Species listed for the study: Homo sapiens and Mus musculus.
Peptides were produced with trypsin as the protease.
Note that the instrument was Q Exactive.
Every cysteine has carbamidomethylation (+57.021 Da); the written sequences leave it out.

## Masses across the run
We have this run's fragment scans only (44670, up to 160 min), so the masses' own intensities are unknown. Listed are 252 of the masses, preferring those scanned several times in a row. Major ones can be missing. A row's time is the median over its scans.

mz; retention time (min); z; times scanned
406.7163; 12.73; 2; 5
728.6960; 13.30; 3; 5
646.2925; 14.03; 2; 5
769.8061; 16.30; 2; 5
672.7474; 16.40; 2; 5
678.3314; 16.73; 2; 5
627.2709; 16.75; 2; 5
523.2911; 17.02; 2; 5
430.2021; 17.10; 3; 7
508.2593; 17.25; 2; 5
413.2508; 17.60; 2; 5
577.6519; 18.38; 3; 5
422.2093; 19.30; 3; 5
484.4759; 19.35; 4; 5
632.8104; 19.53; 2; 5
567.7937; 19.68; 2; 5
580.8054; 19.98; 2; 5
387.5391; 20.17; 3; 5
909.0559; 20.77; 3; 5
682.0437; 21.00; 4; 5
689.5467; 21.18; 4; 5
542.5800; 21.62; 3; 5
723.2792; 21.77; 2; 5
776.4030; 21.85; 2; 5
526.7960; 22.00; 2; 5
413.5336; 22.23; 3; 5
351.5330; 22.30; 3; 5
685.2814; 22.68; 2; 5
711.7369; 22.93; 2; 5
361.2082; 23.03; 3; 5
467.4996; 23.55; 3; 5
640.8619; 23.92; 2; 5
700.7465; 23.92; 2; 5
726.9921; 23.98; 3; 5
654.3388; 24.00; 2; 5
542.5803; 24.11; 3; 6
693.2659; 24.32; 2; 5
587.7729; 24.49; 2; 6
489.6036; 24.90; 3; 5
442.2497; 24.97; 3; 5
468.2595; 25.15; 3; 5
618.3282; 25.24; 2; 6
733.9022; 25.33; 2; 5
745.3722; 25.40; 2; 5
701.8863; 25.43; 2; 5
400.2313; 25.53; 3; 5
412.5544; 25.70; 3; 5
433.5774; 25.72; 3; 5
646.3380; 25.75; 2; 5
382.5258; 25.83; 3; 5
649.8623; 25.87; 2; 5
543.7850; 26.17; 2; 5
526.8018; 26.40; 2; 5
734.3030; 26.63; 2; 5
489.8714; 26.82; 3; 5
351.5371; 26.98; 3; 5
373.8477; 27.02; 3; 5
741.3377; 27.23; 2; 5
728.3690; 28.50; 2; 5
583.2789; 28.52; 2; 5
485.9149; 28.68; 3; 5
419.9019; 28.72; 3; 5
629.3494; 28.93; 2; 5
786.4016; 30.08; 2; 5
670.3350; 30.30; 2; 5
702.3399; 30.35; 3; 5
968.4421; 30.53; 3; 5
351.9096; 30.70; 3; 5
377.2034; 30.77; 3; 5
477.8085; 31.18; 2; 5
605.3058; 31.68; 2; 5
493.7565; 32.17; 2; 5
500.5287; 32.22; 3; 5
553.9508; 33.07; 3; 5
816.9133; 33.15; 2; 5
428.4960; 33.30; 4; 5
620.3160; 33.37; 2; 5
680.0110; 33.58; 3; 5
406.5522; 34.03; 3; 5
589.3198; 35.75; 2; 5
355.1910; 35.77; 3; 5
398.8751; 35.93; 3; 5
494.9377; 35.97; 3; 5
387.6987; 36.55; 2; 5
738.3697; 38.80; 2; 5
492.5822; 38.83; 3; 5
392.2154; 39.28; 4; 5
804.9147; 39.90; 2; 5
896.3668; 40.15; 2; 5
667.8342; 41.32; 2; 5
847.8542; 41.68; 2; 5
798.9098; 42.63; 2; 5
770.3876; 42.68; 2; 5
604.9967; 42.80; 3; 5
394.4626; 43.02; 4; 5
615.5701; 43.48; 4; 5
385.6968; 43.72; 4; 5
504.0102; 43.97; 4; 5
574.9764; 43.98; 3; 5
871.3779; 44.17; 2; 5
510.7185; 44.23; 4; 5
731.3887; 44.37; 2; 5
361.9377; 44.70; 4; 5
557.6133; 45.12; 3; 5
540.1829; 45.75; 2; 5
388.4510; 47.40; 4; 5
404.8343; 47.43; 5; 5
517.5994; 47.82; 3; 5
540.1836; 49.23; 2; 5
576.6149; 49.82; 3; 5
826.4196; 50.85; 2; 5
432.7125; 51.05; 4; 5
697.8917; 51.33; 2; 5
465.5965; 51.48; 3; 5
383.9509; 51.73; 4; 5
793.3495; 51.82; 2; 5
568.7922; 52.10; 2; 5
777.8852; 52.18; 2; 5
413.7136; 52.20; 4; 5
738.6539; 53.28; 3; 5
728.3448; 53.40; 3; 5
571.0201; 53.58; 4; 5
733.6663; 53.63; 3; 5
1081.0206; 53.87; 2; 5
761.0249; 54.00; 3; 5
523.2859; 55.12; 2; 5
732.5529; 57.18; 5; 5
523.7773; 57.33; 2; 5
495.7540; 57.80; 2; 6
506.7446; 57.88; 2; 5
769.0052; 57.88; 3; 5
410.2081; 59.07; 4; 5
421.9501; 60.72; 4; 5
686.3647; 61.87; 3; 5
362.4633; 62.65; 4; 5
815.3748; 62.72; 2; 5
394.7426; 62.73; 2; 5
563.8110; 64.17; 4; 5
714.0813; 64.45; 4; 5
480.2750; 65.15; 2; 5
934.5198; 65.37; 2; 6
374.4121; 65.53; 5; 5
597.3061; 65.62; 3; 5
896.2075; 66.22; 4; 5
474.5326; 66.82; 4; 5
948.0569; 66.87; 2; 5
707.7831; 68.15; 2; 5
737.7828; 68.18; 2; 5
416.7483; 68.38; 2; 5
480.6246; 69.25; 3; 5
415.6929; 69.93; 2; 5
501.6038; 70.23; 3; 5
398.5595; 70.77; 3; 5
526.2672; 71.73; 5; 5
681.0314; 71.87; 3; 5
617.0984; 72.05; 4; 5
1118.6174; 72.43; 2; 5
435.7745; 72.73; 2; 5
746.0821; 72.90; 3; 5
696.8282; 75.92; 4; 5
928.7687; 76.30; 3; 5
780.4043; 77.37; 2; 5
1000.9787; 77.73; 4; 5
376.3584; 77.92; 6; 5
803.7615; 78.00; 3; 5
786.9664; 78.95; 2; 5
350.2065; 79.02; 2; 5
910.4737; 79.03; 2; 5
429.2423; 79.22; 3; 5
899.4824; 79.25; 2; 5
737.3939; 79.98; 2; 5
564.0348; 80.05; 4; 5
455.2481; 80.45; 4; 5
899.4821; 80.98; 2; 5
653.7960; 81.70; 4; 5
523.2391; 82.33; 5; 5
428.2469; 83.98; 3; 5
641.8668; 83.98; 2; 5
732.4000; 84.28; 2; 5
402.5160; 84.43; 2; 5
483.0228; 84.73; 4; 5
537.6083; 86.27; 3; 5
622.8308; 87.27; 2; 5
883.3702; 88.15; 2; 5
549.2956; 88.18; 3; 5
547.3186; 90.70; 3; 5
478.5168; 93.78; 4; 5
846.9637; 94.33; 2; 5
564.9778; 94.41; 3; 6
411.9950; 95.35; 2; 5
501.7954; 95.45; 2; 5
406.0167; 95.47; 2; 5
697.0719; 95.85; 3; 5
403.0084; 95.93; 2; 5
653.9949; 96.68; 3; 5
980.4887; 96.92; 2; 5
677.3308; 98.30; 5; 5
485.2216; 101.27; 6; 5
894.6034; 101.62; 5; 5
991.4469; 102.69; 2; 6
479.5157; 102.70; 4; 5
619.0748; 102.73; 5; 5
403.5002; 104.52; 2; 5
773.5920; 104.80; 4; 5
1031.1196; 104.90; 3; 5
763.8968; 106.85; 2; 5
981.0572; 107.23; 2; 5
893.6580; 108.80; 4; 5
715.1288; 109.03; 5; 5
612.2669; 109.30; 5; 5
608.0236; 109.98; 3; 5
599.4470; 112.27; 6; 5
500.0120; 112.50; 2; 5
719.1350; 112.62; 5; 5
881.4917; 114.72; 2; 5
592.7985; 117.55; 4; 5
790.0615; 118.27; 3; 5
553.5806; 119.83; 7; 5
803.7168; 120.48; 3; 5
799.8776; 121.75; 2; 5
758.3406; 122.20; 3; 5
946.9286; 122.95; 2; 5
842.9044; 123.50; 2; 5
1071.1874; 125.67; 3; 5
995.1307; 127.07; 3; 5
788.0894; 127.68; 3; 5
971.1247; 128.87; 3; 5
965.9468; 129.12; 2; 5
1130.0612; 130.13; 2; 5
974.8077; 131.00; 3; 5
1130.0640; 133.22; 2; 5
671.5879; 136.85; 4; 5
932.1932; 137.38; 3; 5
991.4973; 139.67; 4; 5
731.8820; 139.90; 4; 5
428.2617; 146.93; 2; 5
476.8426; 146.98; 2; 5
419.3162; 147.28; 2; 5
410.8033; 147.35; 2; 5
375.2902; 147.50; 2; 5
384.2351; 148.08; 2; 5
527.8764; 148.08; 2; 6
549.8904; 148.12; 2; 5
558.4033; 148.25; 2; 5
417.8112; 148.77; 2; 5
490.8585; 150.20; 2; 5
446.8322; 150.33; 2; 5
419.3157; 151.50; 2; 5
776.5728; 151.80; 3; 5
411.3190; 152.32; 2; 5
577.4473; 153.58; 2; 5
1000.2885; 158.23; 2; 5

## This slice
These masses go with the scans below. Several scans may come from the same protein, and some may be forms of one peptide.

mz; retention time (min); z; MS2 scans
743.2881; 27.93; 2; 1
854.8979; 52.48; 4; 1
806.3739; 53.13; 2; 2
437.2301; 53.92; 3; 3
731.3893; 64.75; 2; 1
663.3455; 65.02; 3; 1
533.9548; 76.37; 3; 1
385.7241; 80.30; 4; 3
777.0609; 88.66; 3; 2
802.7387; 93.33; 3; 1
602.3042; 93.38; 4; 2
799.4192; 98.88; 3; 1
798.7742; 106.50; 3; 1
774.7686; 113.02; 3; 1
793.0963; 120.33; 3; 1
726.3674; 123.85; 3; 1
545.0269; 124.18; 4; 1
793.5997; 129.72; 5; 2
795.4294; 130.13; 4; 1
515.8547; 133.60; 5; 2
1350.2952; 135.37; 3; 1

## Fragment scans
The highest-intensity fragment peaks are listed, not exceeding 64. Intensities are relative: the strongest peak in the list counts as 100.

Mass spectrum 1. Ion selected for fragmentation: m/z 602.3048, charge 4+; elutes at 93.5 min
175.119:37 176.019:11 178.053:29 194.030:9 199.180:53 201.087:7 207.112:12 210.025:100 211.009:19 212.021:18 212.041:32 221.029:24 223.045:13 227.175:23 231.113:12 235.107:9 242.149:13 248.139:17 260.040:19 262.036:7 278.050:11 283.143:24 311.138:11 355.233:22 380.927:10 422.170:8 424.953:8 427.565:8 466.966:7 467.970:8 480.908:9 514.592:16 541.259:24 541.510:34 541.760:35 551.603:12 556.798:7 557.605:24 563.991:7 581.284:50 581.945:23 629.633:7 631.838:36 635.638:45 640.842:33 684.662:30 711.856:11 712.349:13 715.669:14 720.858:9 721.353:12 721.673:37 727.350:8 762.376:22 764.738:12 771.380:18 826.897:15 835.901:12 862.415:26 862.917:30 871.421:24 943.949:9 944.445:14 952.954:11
Shortlist:
#1 LLQFYAETCPAPERGGAVRDR, probability 99%
Peak labels:
175.12: y1
199.18: a2
201.09: int AE
207.11: int YA-CO
227.18: b2
235.11: int YA
242.15: int LQ
283.14: int FY-CO
311.14: int FY
355.23: b3
427.57: y12^3
480.91: y13^3
514.59: y14^3
556.80: y10^2
557.61: y15^3
581.28: y16^3
631.84: y12-H2O^2
635.64: y17^3
640.84: y12^2
684.66: y18^3
711.86: y13-H2O^2
712.35: y13-NH3^2
720.86: y13^2
721.35: y13^2 isotope
727.35: y19^3
762.38: y14-H2O^2
771.38: y14^2
826.90: y15-H2O^2
835.90: y15^2
862.42: y16-H2O^2
862.92: y16-H2O^2 isotope
871.42: y16^2
943.95: y17-H2O^2
944.45: y17-NH3^2
952.95: y17^2

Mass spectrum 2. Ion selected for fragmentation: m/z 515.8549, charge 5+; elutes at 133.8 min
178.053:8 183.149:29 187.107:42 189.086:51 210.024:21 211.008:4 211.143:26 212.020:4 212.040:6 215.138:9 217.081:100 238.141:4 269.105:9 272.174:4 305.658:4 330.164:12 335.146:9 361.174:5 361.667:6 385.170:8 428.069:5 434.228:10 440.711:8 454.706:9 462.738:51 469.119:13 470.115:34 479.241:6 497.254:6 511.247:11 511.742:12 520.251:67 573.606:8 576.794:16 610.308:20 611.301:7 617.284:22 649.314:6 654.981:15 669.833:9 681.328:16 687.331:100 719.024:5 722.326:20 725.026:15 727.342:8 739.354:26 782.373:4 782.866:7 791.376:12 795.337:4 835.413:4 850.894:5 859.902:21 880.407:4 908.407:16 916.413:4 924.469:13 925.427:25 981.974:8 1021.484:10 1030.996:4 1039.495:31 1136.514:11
Shortlist: unassigned

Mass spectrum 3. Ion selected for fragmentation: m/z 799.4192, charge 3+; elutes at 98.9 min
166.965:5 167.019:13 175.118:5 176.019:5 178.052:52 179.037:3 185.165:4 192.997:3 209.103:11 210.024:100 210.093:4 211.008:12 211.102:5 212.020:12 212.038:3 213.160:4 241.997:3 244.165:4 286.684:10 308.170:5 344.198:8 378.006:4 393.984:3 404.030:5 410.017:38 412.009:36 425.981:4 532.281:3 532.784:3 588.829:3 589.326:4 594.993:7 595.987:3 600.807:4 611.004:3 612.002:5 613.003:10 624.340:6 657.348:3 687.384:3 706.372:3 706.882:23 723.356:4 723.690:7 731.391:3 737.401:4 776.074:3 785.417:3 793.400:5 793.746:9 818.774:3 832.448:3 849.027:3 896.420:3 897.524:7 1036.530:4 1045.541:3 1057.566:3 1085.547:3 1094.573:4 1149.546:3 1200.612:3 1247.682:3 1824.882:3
Shortlist:
#1 AHVETLRQQLAPYSDDLRQR, probability 90%
Peak labels:
175.12: y1
209.10: b2
286.68: y4^2
308.17: b3
344.20: y5^2
532.28: b9^2
532.78: b9^2 isotope
588.83: b10^2
589.33: b10^2 isotope
624.34: b11^2
687.38: y5
793.75: parent-NH3^3
1036.53: y17-NH3^2
1045.54: b9-H2O
1094.57: y18^2
1247.68: b11
1824.88: b16

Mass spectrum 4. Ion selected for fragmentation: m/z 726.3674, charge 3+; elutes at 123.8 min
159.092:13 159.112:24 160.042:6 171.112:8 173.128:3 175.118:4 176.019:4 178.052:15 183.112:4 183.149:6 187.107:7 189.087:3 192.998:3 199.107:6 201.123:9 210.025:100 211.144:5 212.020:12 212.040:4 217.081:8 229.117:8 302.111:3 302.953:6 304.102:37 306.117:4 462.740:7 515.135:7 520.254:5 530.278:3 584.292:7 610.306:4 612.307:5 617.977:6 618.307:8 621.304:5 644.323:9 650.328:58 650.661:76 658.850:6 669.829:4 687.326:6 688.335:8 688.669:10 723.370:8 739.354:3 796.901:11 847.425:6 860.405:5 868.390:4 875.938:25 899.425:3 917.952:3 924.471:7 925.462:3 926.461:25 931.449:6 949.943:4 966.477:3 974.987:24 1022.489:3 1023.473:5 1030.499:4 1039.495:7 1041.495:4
Shortlist:
#1 LDPTGTFEKEMIGRIPCGR, probability 99%
Peak labels:
175.12: y1
201.12: a2
229.12: b2
530.28: y9^2
617.98: y16^3
618.31: y16^3 isotope
650.33: y11-NH3^2
658.85: y11^2
688.67: y18^3
723.37: y12^2
796.90: y13^2
847.43: y14^2
875.94: y15^2
917.95: y16-NH3^2
926.46: y16^2
966.48: y17-NH3^2
974.99: y17^2

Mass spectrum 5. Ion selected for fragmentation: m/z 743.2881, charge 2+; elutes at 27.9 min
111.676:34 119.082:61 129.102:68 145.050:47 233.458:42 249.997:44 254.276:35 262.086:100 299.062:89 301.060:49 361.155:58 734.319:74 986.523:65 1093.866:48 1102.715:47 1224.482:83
Shortlist: unassigned

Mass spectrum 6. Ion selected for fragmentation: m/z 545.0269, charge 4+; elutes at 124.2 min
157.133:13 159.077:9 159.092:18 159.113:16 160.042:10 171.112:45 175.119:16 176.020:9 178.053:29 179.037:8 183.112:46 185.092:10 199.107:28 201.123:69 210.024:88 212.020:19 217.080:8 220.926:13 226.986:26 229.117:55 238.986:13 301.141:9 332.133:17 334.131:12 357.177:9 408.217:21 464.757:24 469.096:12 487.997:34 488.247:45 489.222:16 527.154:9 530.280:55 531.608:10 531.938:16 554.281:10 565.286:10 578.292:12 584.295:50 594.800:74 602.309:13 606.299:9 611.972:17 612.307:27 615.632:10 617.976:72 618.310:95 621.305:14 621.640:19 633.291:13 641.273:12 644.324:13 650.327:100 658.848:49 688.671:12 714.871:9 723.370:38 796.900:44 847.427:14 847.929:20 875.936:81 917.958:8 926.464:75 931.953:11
Same neutral mass as scan 4, at another charge and at about the same time. Recurring here: scan 4's y11^2, y12^2, y13^2, y14^2, y15^2, y16^2, y16^3 and y18^3.
Shortlist:
#1 LDPTGTFEKEMIGRIPCGR, probability 99%
Peak labels:
159.08: int TG
171.11: int IG
175.12: y1
199.11: int PT
201.12: a2
229.12: b2
357.18: int PTGT
408.22: y7^2
464.76: y8^2
488.00: y17^4
488.25: y17^4 isotope
489.22: y4
530.28: y9^2
531.61: y13^3
531.94: y13^3 isotope
565.29: y14^3
584.30: y15^3
594.80: y10^2
602.31: y5
617.98: y16^3
618.31: y16^3 isotope
650.33: y17^3
658.85: y11^2
688.67: y18^3
723.37: y12^2
796.90: y13^2
847.43: y14^2
847.93: y14^2 isotope
875.94: y15^2
926.46: y16^2

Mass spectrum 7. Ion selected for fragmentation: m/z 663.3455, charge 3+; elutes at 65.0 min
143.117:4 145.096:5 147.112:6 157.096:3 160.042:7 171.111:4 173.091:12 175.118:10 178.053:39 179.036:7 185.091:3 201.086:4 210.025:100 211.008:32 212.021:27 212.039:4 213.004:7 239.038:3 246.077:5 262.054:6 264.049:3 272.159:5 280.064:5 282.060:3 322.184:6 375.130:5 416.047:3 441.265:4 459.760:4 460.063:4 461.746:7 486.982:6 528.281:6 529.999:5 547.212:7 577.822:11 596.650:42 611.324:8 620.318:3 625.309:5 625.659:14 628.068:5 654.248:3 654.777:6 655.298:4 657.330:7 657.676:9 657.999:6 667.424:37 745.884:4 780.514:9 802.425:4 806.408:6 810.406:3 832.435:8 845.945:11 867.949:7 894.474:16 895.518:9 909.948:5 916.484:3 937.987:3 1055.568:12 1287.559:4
Shortlist:
#1 [Acetyl]-ASPSLERPEKGAGKSEFR, probability 90%
Peak labels:
173.09: a2
175.12: y1
201.09: b2
322.18: y2
596.65: y16^3
625.66: y17^3
657.33: parent-H2O^3
657.68: parent-NH3^3
745.88: y13^2
802.43: y14^2
845.95: y15^2
894.47: y16^2
937.99: y17^2

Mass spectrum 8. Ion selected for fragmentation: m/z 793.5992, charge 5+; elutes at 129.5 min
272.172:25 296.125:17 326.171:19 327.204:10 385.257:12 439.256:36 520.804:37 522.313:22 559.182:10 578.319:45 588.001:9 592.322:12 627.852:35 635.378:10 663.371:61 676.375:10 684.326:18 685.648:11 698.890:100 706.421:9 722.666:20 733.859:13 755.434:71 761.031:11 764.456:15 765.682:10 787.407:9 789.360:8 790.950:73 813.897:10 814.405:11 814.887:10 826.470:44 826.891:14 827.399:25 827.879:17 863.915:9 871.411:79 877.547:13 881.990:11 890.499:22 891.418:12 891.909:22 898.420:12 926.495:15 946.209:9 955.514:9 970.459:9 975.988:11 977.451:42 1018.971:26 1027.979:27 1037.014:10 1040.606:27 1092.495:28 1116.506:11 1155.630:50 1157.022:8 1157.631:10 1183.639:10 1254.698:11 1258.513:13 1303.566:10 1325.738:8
Shortlist: no peptide assigned

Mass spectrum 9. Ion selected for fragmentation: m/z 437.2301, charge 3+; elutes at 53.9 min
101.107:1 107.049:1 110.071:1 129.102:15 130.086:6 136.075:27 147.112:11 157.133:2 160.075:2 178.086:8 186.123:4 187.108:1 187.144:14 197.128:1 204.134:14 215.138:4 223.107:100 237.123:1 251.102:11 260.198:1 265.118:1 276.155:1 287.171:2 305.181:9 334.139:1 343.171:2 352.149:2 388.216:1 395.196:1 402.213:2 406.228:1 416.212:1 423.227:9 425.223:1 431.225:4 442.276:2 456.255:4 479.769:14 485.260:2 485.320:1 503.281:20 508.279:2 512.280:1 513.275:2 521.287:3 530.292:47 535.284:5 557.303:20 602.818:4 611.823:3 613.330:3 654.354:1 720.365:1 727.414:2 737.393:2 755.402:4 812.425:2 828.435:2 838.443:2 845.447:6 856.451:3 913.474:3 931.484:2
Shortlist:
#1 YSTVVRDEVGGK, probability 90%
Peak labels:
101.11: K immonium
129.10: y1-H2O
130.09: y1-NH3
136.08: Y immonium
147.11: y1
186.12: y2-H2O
187.11: y2-NH3
204.13: y2
223.11: a2
251.10: b2
334.14: b3-H2O
352.15: b3
431.23: parent-H2O^3
479.77: y9^2
521.29: y10-H2O^2
530.29: y10^2

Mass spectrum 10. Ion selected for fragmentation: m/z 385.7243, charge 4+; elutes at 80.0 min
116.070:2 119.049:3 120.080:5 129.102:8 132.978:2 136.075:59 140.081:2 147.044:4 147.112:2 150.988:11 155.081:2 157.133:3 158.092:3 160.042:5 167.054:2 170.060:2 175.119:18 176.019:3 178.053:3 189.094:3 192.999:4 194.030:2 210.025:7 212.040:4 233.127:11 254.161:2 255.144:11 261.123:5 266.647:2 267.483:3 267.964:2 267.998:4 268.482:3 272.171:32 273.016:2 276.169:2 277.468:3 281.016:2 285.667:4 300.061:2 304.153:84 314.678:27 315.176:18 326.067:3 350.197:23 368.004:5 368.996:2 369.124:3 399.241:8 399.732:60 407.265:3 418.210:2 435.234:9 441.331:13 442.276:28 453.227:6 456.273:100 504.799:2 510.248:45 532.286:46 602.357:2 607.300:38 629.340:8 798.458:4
Shortlist:
#1 ELLITDLLPDNRK, probability 90%
Peak labels:
129.10: y1-H2O
147.11: y1
266.65: y4^2
315.18: y5^2
532.29: y4
629.34: y5
798.46: b7

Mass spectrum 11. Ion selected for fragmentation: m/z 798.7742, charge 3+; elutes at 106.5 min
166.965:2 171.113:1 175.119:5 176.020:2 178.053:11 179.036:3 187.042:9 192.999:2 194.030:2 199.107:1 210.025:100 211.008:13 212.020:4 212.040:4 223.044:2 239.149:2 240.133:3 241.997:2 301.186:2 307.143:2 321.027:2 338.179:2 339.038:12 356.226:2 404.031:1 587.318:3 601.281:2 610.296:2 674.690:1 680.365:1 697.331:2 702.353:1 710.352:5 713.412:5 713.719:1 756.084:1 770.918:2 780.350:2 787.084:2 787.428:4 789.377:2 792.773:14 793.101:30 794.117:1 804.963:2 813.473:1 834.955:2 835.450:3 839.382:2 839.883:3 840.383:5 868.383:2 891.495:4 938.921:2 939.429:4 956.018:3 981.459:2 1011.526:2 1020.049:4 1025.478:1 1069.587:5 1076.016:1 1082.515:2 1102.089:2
Shortlist:
#1 QKVQELQDKLSPLAQELRDR, probability 90%
Peak labels:
175.12: y1
239.15: b2-H2O
240.13: b2-NH3
356.23: b3
680.37: y17^3
713.41: y12^2
756.08: y19^3
770.92: y13^2
792.77: parent-H2O^3
793.10: parent-NH3^3
834.96: y14^2
835.45: y14^2 isotope
891.50: y15^2
956.02: y16^2
1011.53: y17-NH3^2
1020.05: y17^2
1069.59: y18^2
1102.09: b19-NH3^2

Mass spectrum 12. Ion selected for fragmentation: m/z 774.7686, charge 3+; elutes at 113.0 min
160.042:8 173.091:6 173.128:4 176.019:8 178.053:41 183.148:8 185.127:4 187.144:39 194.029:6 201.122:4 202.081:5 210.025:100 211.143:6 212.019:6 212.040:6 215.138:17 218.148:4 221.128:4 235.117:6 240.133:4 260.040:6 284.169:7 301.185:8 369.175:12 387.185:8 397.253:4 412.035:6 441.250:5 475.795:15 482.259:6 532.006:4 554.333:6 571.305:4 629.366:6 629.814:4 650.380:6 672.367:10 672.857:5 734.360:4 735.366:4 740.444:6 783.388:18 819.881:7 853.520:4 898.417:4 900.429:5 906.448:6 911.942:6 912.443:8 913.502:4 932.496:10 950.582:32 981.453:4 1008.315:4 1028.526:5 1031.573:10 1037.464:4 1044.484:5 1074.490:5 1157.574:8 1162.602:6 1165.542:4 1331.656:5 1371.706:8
Shortlist:
#1 TLEDGKKEAAASGLPLMVIIHK isolated at M+1, probability 90%
Peak labels:
187.14: a2
215.14: b2
284.17: y2
397.25: y3
441.25: int PLMV
475.80: y8^2
554.33: int PLMVI
629.81: b13^2
740.44: y6
853.52: y7
950.58: y8
1371.71: b14

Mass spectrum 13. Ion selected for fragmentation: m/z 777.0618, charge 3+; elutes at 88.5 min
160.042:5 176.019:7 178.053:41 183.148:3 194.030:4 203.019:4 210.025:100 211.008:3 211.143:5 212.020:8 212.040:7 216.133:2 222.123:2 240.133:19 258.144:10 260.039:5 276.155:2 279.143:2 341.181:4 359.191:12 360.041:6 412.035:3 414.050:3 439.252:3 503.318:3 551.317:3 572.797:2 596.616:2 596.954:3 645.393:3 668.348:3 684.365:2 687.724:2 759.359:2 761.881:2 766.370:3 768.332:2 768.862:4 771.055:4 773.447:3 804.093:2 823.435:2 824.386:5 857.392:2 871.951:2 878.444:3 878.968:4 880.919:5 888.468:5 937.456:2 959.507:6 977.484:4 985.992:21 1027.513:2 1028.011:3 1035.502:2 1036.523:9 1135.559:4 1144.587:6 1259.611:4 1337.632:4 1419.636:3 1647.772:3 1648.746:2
Shortlist:
#1 EKTPLIDLCDGQADQAAKVEK, probability 99%
Peak labels:
240.13: b2-H2O
258.14: b2
276.16: y2
341.18: b3-H2O
359.19: b3
439.25: int PLID
503.32: y4
551.32: b5-H2O
572.80: y11^2
645.39: y6
771.06: parent-H2O^3
773.45: y7
824.39: y15^2
880.92: y16^2
888.47: y8
937.46: y17^2
959.51: y9
977.48: y18-NH3^2
985.99: y18^2
1027.51: b19^2
1028.01: y19-NH3^2
1036.52: y19^2
1144.59: y11
1259.61: y12
1419.64: y13
1647.77: y15

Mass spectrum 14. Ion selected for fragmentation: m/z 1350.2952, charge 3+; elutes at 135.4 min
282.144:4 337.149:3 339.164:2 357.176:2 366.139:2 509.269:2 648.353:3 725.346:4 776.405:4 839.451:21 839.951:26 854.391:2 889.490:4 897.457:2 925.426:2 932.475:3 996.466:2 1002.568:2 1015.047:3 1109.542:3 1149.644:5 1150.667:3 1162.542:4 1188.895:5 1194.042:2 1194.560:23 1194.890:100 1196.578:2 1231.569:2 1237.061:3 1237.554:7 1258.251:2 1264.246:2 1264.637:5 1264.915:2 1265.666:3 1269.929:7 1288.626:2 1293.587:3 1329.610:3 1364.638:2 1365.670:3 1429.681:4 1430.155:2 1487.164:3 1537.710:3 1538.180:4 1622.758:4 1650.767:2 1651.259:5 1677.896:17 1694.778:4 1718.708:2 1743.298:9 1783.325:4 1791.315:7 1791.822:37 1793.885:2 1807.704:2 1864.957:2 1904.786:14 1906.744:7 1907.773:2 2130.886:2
Shortlist:
#1 [Acetyl]-AEPQPPSGGLTDEAALSCCSDADPSTKDFLLQQTMLR, probability 90%
Peak labels:
648.35: y5
776.41: y6
839.45: y14^2
839.95: y14^2 isotope
889.49: y7
932.48: y16^2
1002.57: y8
1149.64: y9
1237.06: y21^2
1237.55: y21^2 isotope
1293.59: y22^2
1364.64: y24^2
1650.77: y30^2
1651.26: y30^2 isotope
1677.90: y14
1791.32: y33^2

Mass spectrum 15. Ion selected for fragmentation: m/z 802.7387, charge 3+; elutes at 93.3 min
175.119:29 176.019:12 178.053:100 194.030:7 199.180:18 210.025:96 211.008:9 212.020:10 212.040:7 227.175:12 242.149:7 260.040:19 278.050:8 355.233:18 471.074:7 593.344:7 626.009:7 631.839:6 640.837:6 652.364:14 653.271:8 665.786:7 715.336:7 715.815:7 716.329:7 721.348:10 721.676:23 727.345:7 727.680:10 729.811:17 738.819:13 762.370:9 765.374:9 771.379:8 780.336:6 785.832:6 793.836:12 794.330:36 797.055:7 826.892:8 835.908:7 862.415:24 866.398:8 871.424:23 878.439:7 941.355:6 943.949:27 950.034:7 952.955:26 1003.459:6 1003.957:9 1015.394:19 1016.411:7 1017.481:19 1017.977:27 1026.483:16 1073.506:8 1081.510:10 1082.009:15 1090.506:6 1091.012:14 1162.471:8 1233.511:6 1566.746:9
The same neutral mass as scan 1, in a different charge state and at about the same time. The peaks in common include that scan's b3, y1, y12^2, y14^2, y15^2, y16^2, y17^2 and y19^3.
Shortlist:
#1 LLQFYAETCPAPERGGAVRDR, probability 90%
Peak labels:
175.12: y1
199.18: a2
227.18: b2
355.23: b3
631.84: y12-H2O^2
640.84: y12^2
727.35: y19^3
727.68: y19^3 isotope
762.37: y14-H2O^2
771.38: y14^2
797.06: parent-NH3^3
826.89: y15-H2O^2
835.91: y15^2
862.42: y16-H2O^2
871.42: y16^2
943.95: y17-H2O^2
952.96: y17^2
1017.48: y18-H2O^2
1017.98: y18-NH3^2
1026.48: y18^2
1081.51: y19-H2O^2
1082.01: y19-NH3^2
1090.51: y19^2
1091.01: y19^2 isotope

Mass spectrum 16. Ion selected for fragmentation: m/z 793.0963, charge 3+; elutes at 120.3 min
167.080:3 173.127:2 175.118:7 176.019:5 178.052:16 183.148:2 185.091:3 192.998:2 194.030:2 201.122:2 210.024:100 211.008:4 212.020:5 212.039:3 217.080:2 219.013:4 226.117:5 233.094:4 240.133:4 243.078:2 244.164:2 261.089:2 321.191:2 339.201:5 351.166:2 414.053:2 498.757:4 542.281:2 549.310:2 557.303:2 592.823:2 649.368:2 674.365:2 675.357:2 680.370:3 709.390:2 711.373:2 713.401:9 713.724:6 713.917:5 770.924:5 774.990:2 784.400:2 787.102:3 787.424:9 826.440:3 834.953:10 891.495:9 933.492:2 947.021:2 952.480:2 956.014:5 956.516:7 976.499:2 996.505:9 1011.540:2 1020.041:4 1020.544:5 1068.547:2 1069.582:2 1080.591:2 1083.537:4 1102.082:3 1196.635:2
Against scan 11, this peptide measures about 17.03 Da lighter. The peaks in common include that scan's y1, y12^2, y13^2, y14^2, y15^2, y16^2, y17^2 and y18^2. Shifted by that mass: that scan's b3 to 339.20.
Shortlist:
#1 [Gln->pyro-Glu]-QKVQELQDKLSPLAQELRDR, probability 99%
Peak labels:
175.12: y1
240.13: b2
321.19: b3-H2O
339.20: b3
549.31: y9^2
592.82: y10^2
649.37: y11^2
680.37: b12-H2O^2
709.39: b6
713.40: y12^2
770.92: y13^2
787.10: parent-H2O^3
787.42: parent-NH3^3
826.44: y14-NH3^2
834.95: y14^2
891.50: y15^2
947.02: y16-H2O^2
952.48: b8
956.01: y16^2
956.52: y16^2 isotope
1011.54: y17-NH3^2
1020.04: y17^2
1020.54: y17^2 isotope
1069.58: y18^2
1080.59: y9-NH3
1102.08: b19^2

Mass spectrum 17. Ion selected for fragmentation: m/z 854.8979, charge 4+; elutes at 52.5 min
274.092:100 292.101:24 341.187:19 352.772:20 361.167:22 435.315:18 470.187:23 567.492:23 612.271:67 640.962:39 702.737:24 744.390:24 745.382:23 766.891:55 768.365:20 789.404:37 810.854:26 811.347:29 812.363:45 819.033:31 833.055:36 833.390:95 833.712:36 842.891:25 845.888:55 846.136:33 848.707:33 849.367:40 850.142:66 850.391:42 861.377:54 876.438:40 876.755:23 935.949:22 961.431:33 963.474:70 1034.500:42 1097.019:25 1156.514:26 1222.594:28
Shortlist:
#1 TGSHSEPQARGDPGDQTKAEGSSTASSGSQLAEGK isolated at M+1, probability 90%
Peak labels:
612.27: b12^2
640.96: b19^3
789.40: y8
810.85: b16^2
850.14: parent-H2O^4
850.39: parent-NH3^4
861.38: b17^2
876.44: y9
963.47: y10
1034.50: y11
1097.02: y23^2
1222.59: y13

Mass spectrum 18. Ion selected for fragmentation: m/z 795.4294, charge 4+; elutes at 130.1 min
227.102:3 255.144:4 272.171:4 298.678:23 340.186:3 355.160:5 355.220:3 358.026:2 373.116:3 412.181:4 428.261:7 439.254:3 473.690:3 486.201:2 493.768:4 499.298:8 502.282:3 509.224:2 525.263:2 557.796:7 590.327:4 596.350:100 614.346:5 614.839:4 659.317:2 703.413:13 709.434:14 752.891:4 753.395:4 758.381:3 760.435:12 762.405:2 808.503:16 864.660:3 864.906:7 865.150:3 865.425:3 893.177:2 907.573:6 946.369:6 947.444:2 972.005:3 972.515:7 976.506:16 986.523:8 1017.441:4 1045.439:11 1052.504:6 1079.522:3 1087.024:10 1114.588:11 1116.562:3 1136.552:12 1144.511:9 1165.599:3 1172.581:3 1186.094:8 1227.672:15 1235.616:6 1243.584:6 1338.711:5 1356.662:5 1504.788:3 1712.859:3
Shortlist:
#1 AAVKGYLGPEQLPDCLKGCDVVVIPAGVPR, probability 90%
Peak labels:
227.10: int PE
255.14: y2-NH3
272.17: y2
298.68: y6^2
355.16: int PEQ
355.22: y7^2
373.12: int PDC
412.18: int GPEQ
428.26: y4
486.20: int LPDC
493.77: b10^2
499.30: y5
557.80: b11^2
590.33: b6
596.35: y6
614.35: b12^2
703.41: b7
709.43: y7
760.44: b8
808.50: y8
907.57: y9
976.51: y18^2
986.52: b10
1087.02: b20^2
1114.59: b11
1136.55: b21^2
1186.09: b22^2
1227.67: b12
1235.62: b23^2
1338.71: y13
1712.86: b16

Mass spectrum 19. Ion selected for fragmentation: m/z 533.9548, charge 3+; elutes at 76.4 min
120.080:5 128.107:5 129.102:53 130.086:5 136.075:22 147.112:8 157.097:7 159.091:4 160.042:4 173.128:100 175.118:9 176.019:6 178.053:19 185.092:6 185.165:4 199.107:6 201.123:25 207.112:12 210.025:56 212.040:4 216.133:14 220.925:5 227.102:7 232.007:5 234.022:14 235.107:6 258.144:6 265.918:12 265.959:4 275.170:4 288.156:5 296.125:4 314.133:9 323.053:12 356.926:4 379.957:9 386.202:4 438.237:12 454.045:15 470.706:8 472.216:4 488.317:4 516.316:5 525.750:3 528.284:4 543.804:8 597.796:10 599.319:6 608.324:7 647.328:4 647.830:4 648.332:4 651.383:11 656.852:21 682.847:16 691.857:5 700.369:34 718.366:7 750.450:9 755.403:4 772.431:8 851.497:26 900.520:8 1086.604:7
Shortlist:
#1 SISPEWKQQLQQK, probability 99%
Peak labels:
129.10: y1-H2O
130.09: y1-NH3
147.11: y1
159.09: W immonium
173.13: a2
201.12: b2
258.14: y2-NH3
275.17: y2
288.16: b3
296.13: int SPE-H2O
314.13: int SPE
386.20: y3-NH3
438.24: y10^3
516.32: y4
528.28: parent-NH3^3
543.80: y8^2
599.32: b10^2
608.32: y9^2
648.33: y10-NH3^2
656.85: y10^2
691.86: y11-NH3^2
700.37: y11^2
718.37: b12-H2O^2
755.40: y6-NH3
772.43: y6
900.52: y7
1086.60: y8

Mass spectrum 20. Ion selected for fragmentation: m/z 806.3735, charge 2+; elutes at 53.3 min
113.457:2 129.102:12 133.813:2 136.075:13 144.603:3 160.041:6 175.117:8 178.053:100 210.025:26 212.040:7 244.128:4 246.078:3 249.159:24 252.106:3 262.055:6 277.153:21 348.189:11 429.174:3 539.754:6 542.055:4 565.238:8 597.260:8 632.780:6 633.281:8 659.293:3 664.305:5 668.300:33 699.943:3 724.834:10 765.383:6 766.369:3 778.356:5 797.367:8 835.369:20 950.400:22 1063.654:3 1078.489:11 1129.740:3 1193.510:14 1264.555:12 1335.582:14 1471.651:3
Shortlist:
#1 YLAADKDGNVTCER, probability 99%
Peak labels:
136.08: Y immonium
175.12: y1
244.13: int DK
249.16: a2
277.15: b2
348.19: b3
539.75: y9^2
565.24: y4
597.26: y10^2
632.78: y11^2
633.28: y11^2 isotope
659.29: y12-H2O^2
664.31: y5
668.30: y12^2
724.83: y13^2
778.36: y6
797.37: parent-H2O^2
835.37: y7
950.40: y8
1078.49: y9
1193.51: y10
1264.56: y11
1335.58: y12

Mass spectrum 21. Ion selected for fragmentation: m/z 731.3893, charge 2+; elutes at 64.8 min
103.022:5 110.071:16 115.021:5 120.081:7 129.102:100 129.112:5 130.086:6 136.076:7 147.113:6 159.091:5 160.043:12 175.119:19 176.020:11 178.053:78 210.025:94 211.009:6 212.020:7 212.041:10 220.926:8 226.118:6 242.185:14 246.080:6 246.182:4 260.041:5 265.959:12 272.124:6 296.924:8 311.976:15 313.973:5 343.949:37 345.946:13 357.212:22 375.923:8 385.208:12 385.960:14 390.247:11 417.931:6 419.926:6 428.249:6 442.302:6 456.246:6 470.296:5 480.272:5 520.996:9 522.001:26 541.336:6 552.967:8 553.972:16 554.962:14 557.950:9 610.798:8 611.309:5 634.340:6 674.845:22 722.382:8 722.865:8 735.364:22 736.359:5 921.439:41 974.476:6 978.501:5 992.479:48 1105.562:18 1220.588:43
Shortlist:
#1 IKDIAWTEDSKR, probability 99%
Peak labels:
129.11: R immonium
159.09: W immonium
175.12: y1
242.19: b2
357.21: b3
390.25: y3
428.25: int KDIA
442.30: a4
470.30: b4
541.34: b5
610.80: y10^2
674.85: y11^2
722.38: parent-H2O^2
735.36: y6
921.44: y7
992.48: y8
1105.56: y9
1220.59: y10

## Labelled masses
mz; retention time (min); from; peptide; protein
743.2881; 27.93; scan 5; not assigned; -
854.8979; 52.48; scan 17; TGSHSEPQARGDPGDQTKAEGSSTASSGSQLAEGK isolated at M+1; FAM120A
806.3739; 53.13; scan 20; YLAADKDGNVTCER; FSCN1
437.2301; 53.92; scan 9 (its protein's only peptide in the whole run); YSTVVRDEVGGK; KCNMB3 (rests on one peptide)
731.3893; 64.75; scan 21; IKDIAWTEDSKR; WDR1
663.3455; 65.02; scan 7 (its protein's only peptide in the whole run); [Acetyl]-ASPSLERPEKGAGKSEFR; KRR1 (rests on one peptide)
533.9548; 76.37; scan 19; SISPEWKQQLQQK; MYO1C
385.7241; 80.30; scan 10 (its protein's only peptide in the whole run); ELLITDLLPDNRK; CEBPZ (rests on one peptide)
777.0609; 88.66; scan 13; EKTPLIDLCDGQADQAAKVEK; FAM120A
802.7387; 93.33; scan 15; LLQFYAETCPAPERGGAVRDR; MYO1C
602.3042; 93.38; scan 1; LLQFYAETCPAPERGGAVRDR; MYO1C
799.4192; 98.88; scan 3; AHVETLRQQLAPYSDDLRQR; APOA1 of Bos taurus, a contaminant
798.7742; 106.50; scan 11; QKVQELQDKLSPLAQELRDR; APOA1 of Bos taurus, a contaminant
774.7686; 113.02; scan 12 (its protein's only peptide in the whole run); TLEDGKKEAAASGLPLMVIIHK isolated at M+1; TXNDC12 (rests on one peptide)
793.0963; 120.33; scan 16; [Gln->pyro-Glu]-QKVQELQDKLSPLAQELRDR; APOA1 of Bos taurus, a contaminant
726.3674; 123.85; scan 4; LDPTGTFEKEMIGRIPCGR; DECR1
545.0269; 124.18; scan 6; LDPTGTFEKEMIGRIPCGR; DECR1
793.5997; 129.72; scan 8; not assigned; -
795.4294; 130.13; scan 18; AAVKGYLGPEQLPDCLKGCDVVVIPAGVPR; MDH2
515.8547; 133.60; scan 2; not assigned; -
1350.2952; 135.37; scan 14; [Acetyl]-AEPQPPSGGLTDEAALSCCSDADPSTKDFLLQQTMLR; GLO1

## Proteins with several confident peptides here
- Scans 1, 15 and 19: 2 peptides of Unconventional myosin-Ic (MYO1C, O00159). These scans cover residues 153-173 and 862-874 of its 1063 residues.
- Scans 3, 11 and 16: 2 peptides of Apolipoprotein A-I (APOA1, P15497, Bos taurus), a common contaminant. These scans cover residues 155-174 and 177-196 of its 265 residues.
- Scans 13 and 17: 2 peptides of Constitutive coactivator of PPAR-gamma-like protein 1 (FAM120A, Q9NZB2). These scans cover residues 485-519 and 817-837 of its 1118 residues.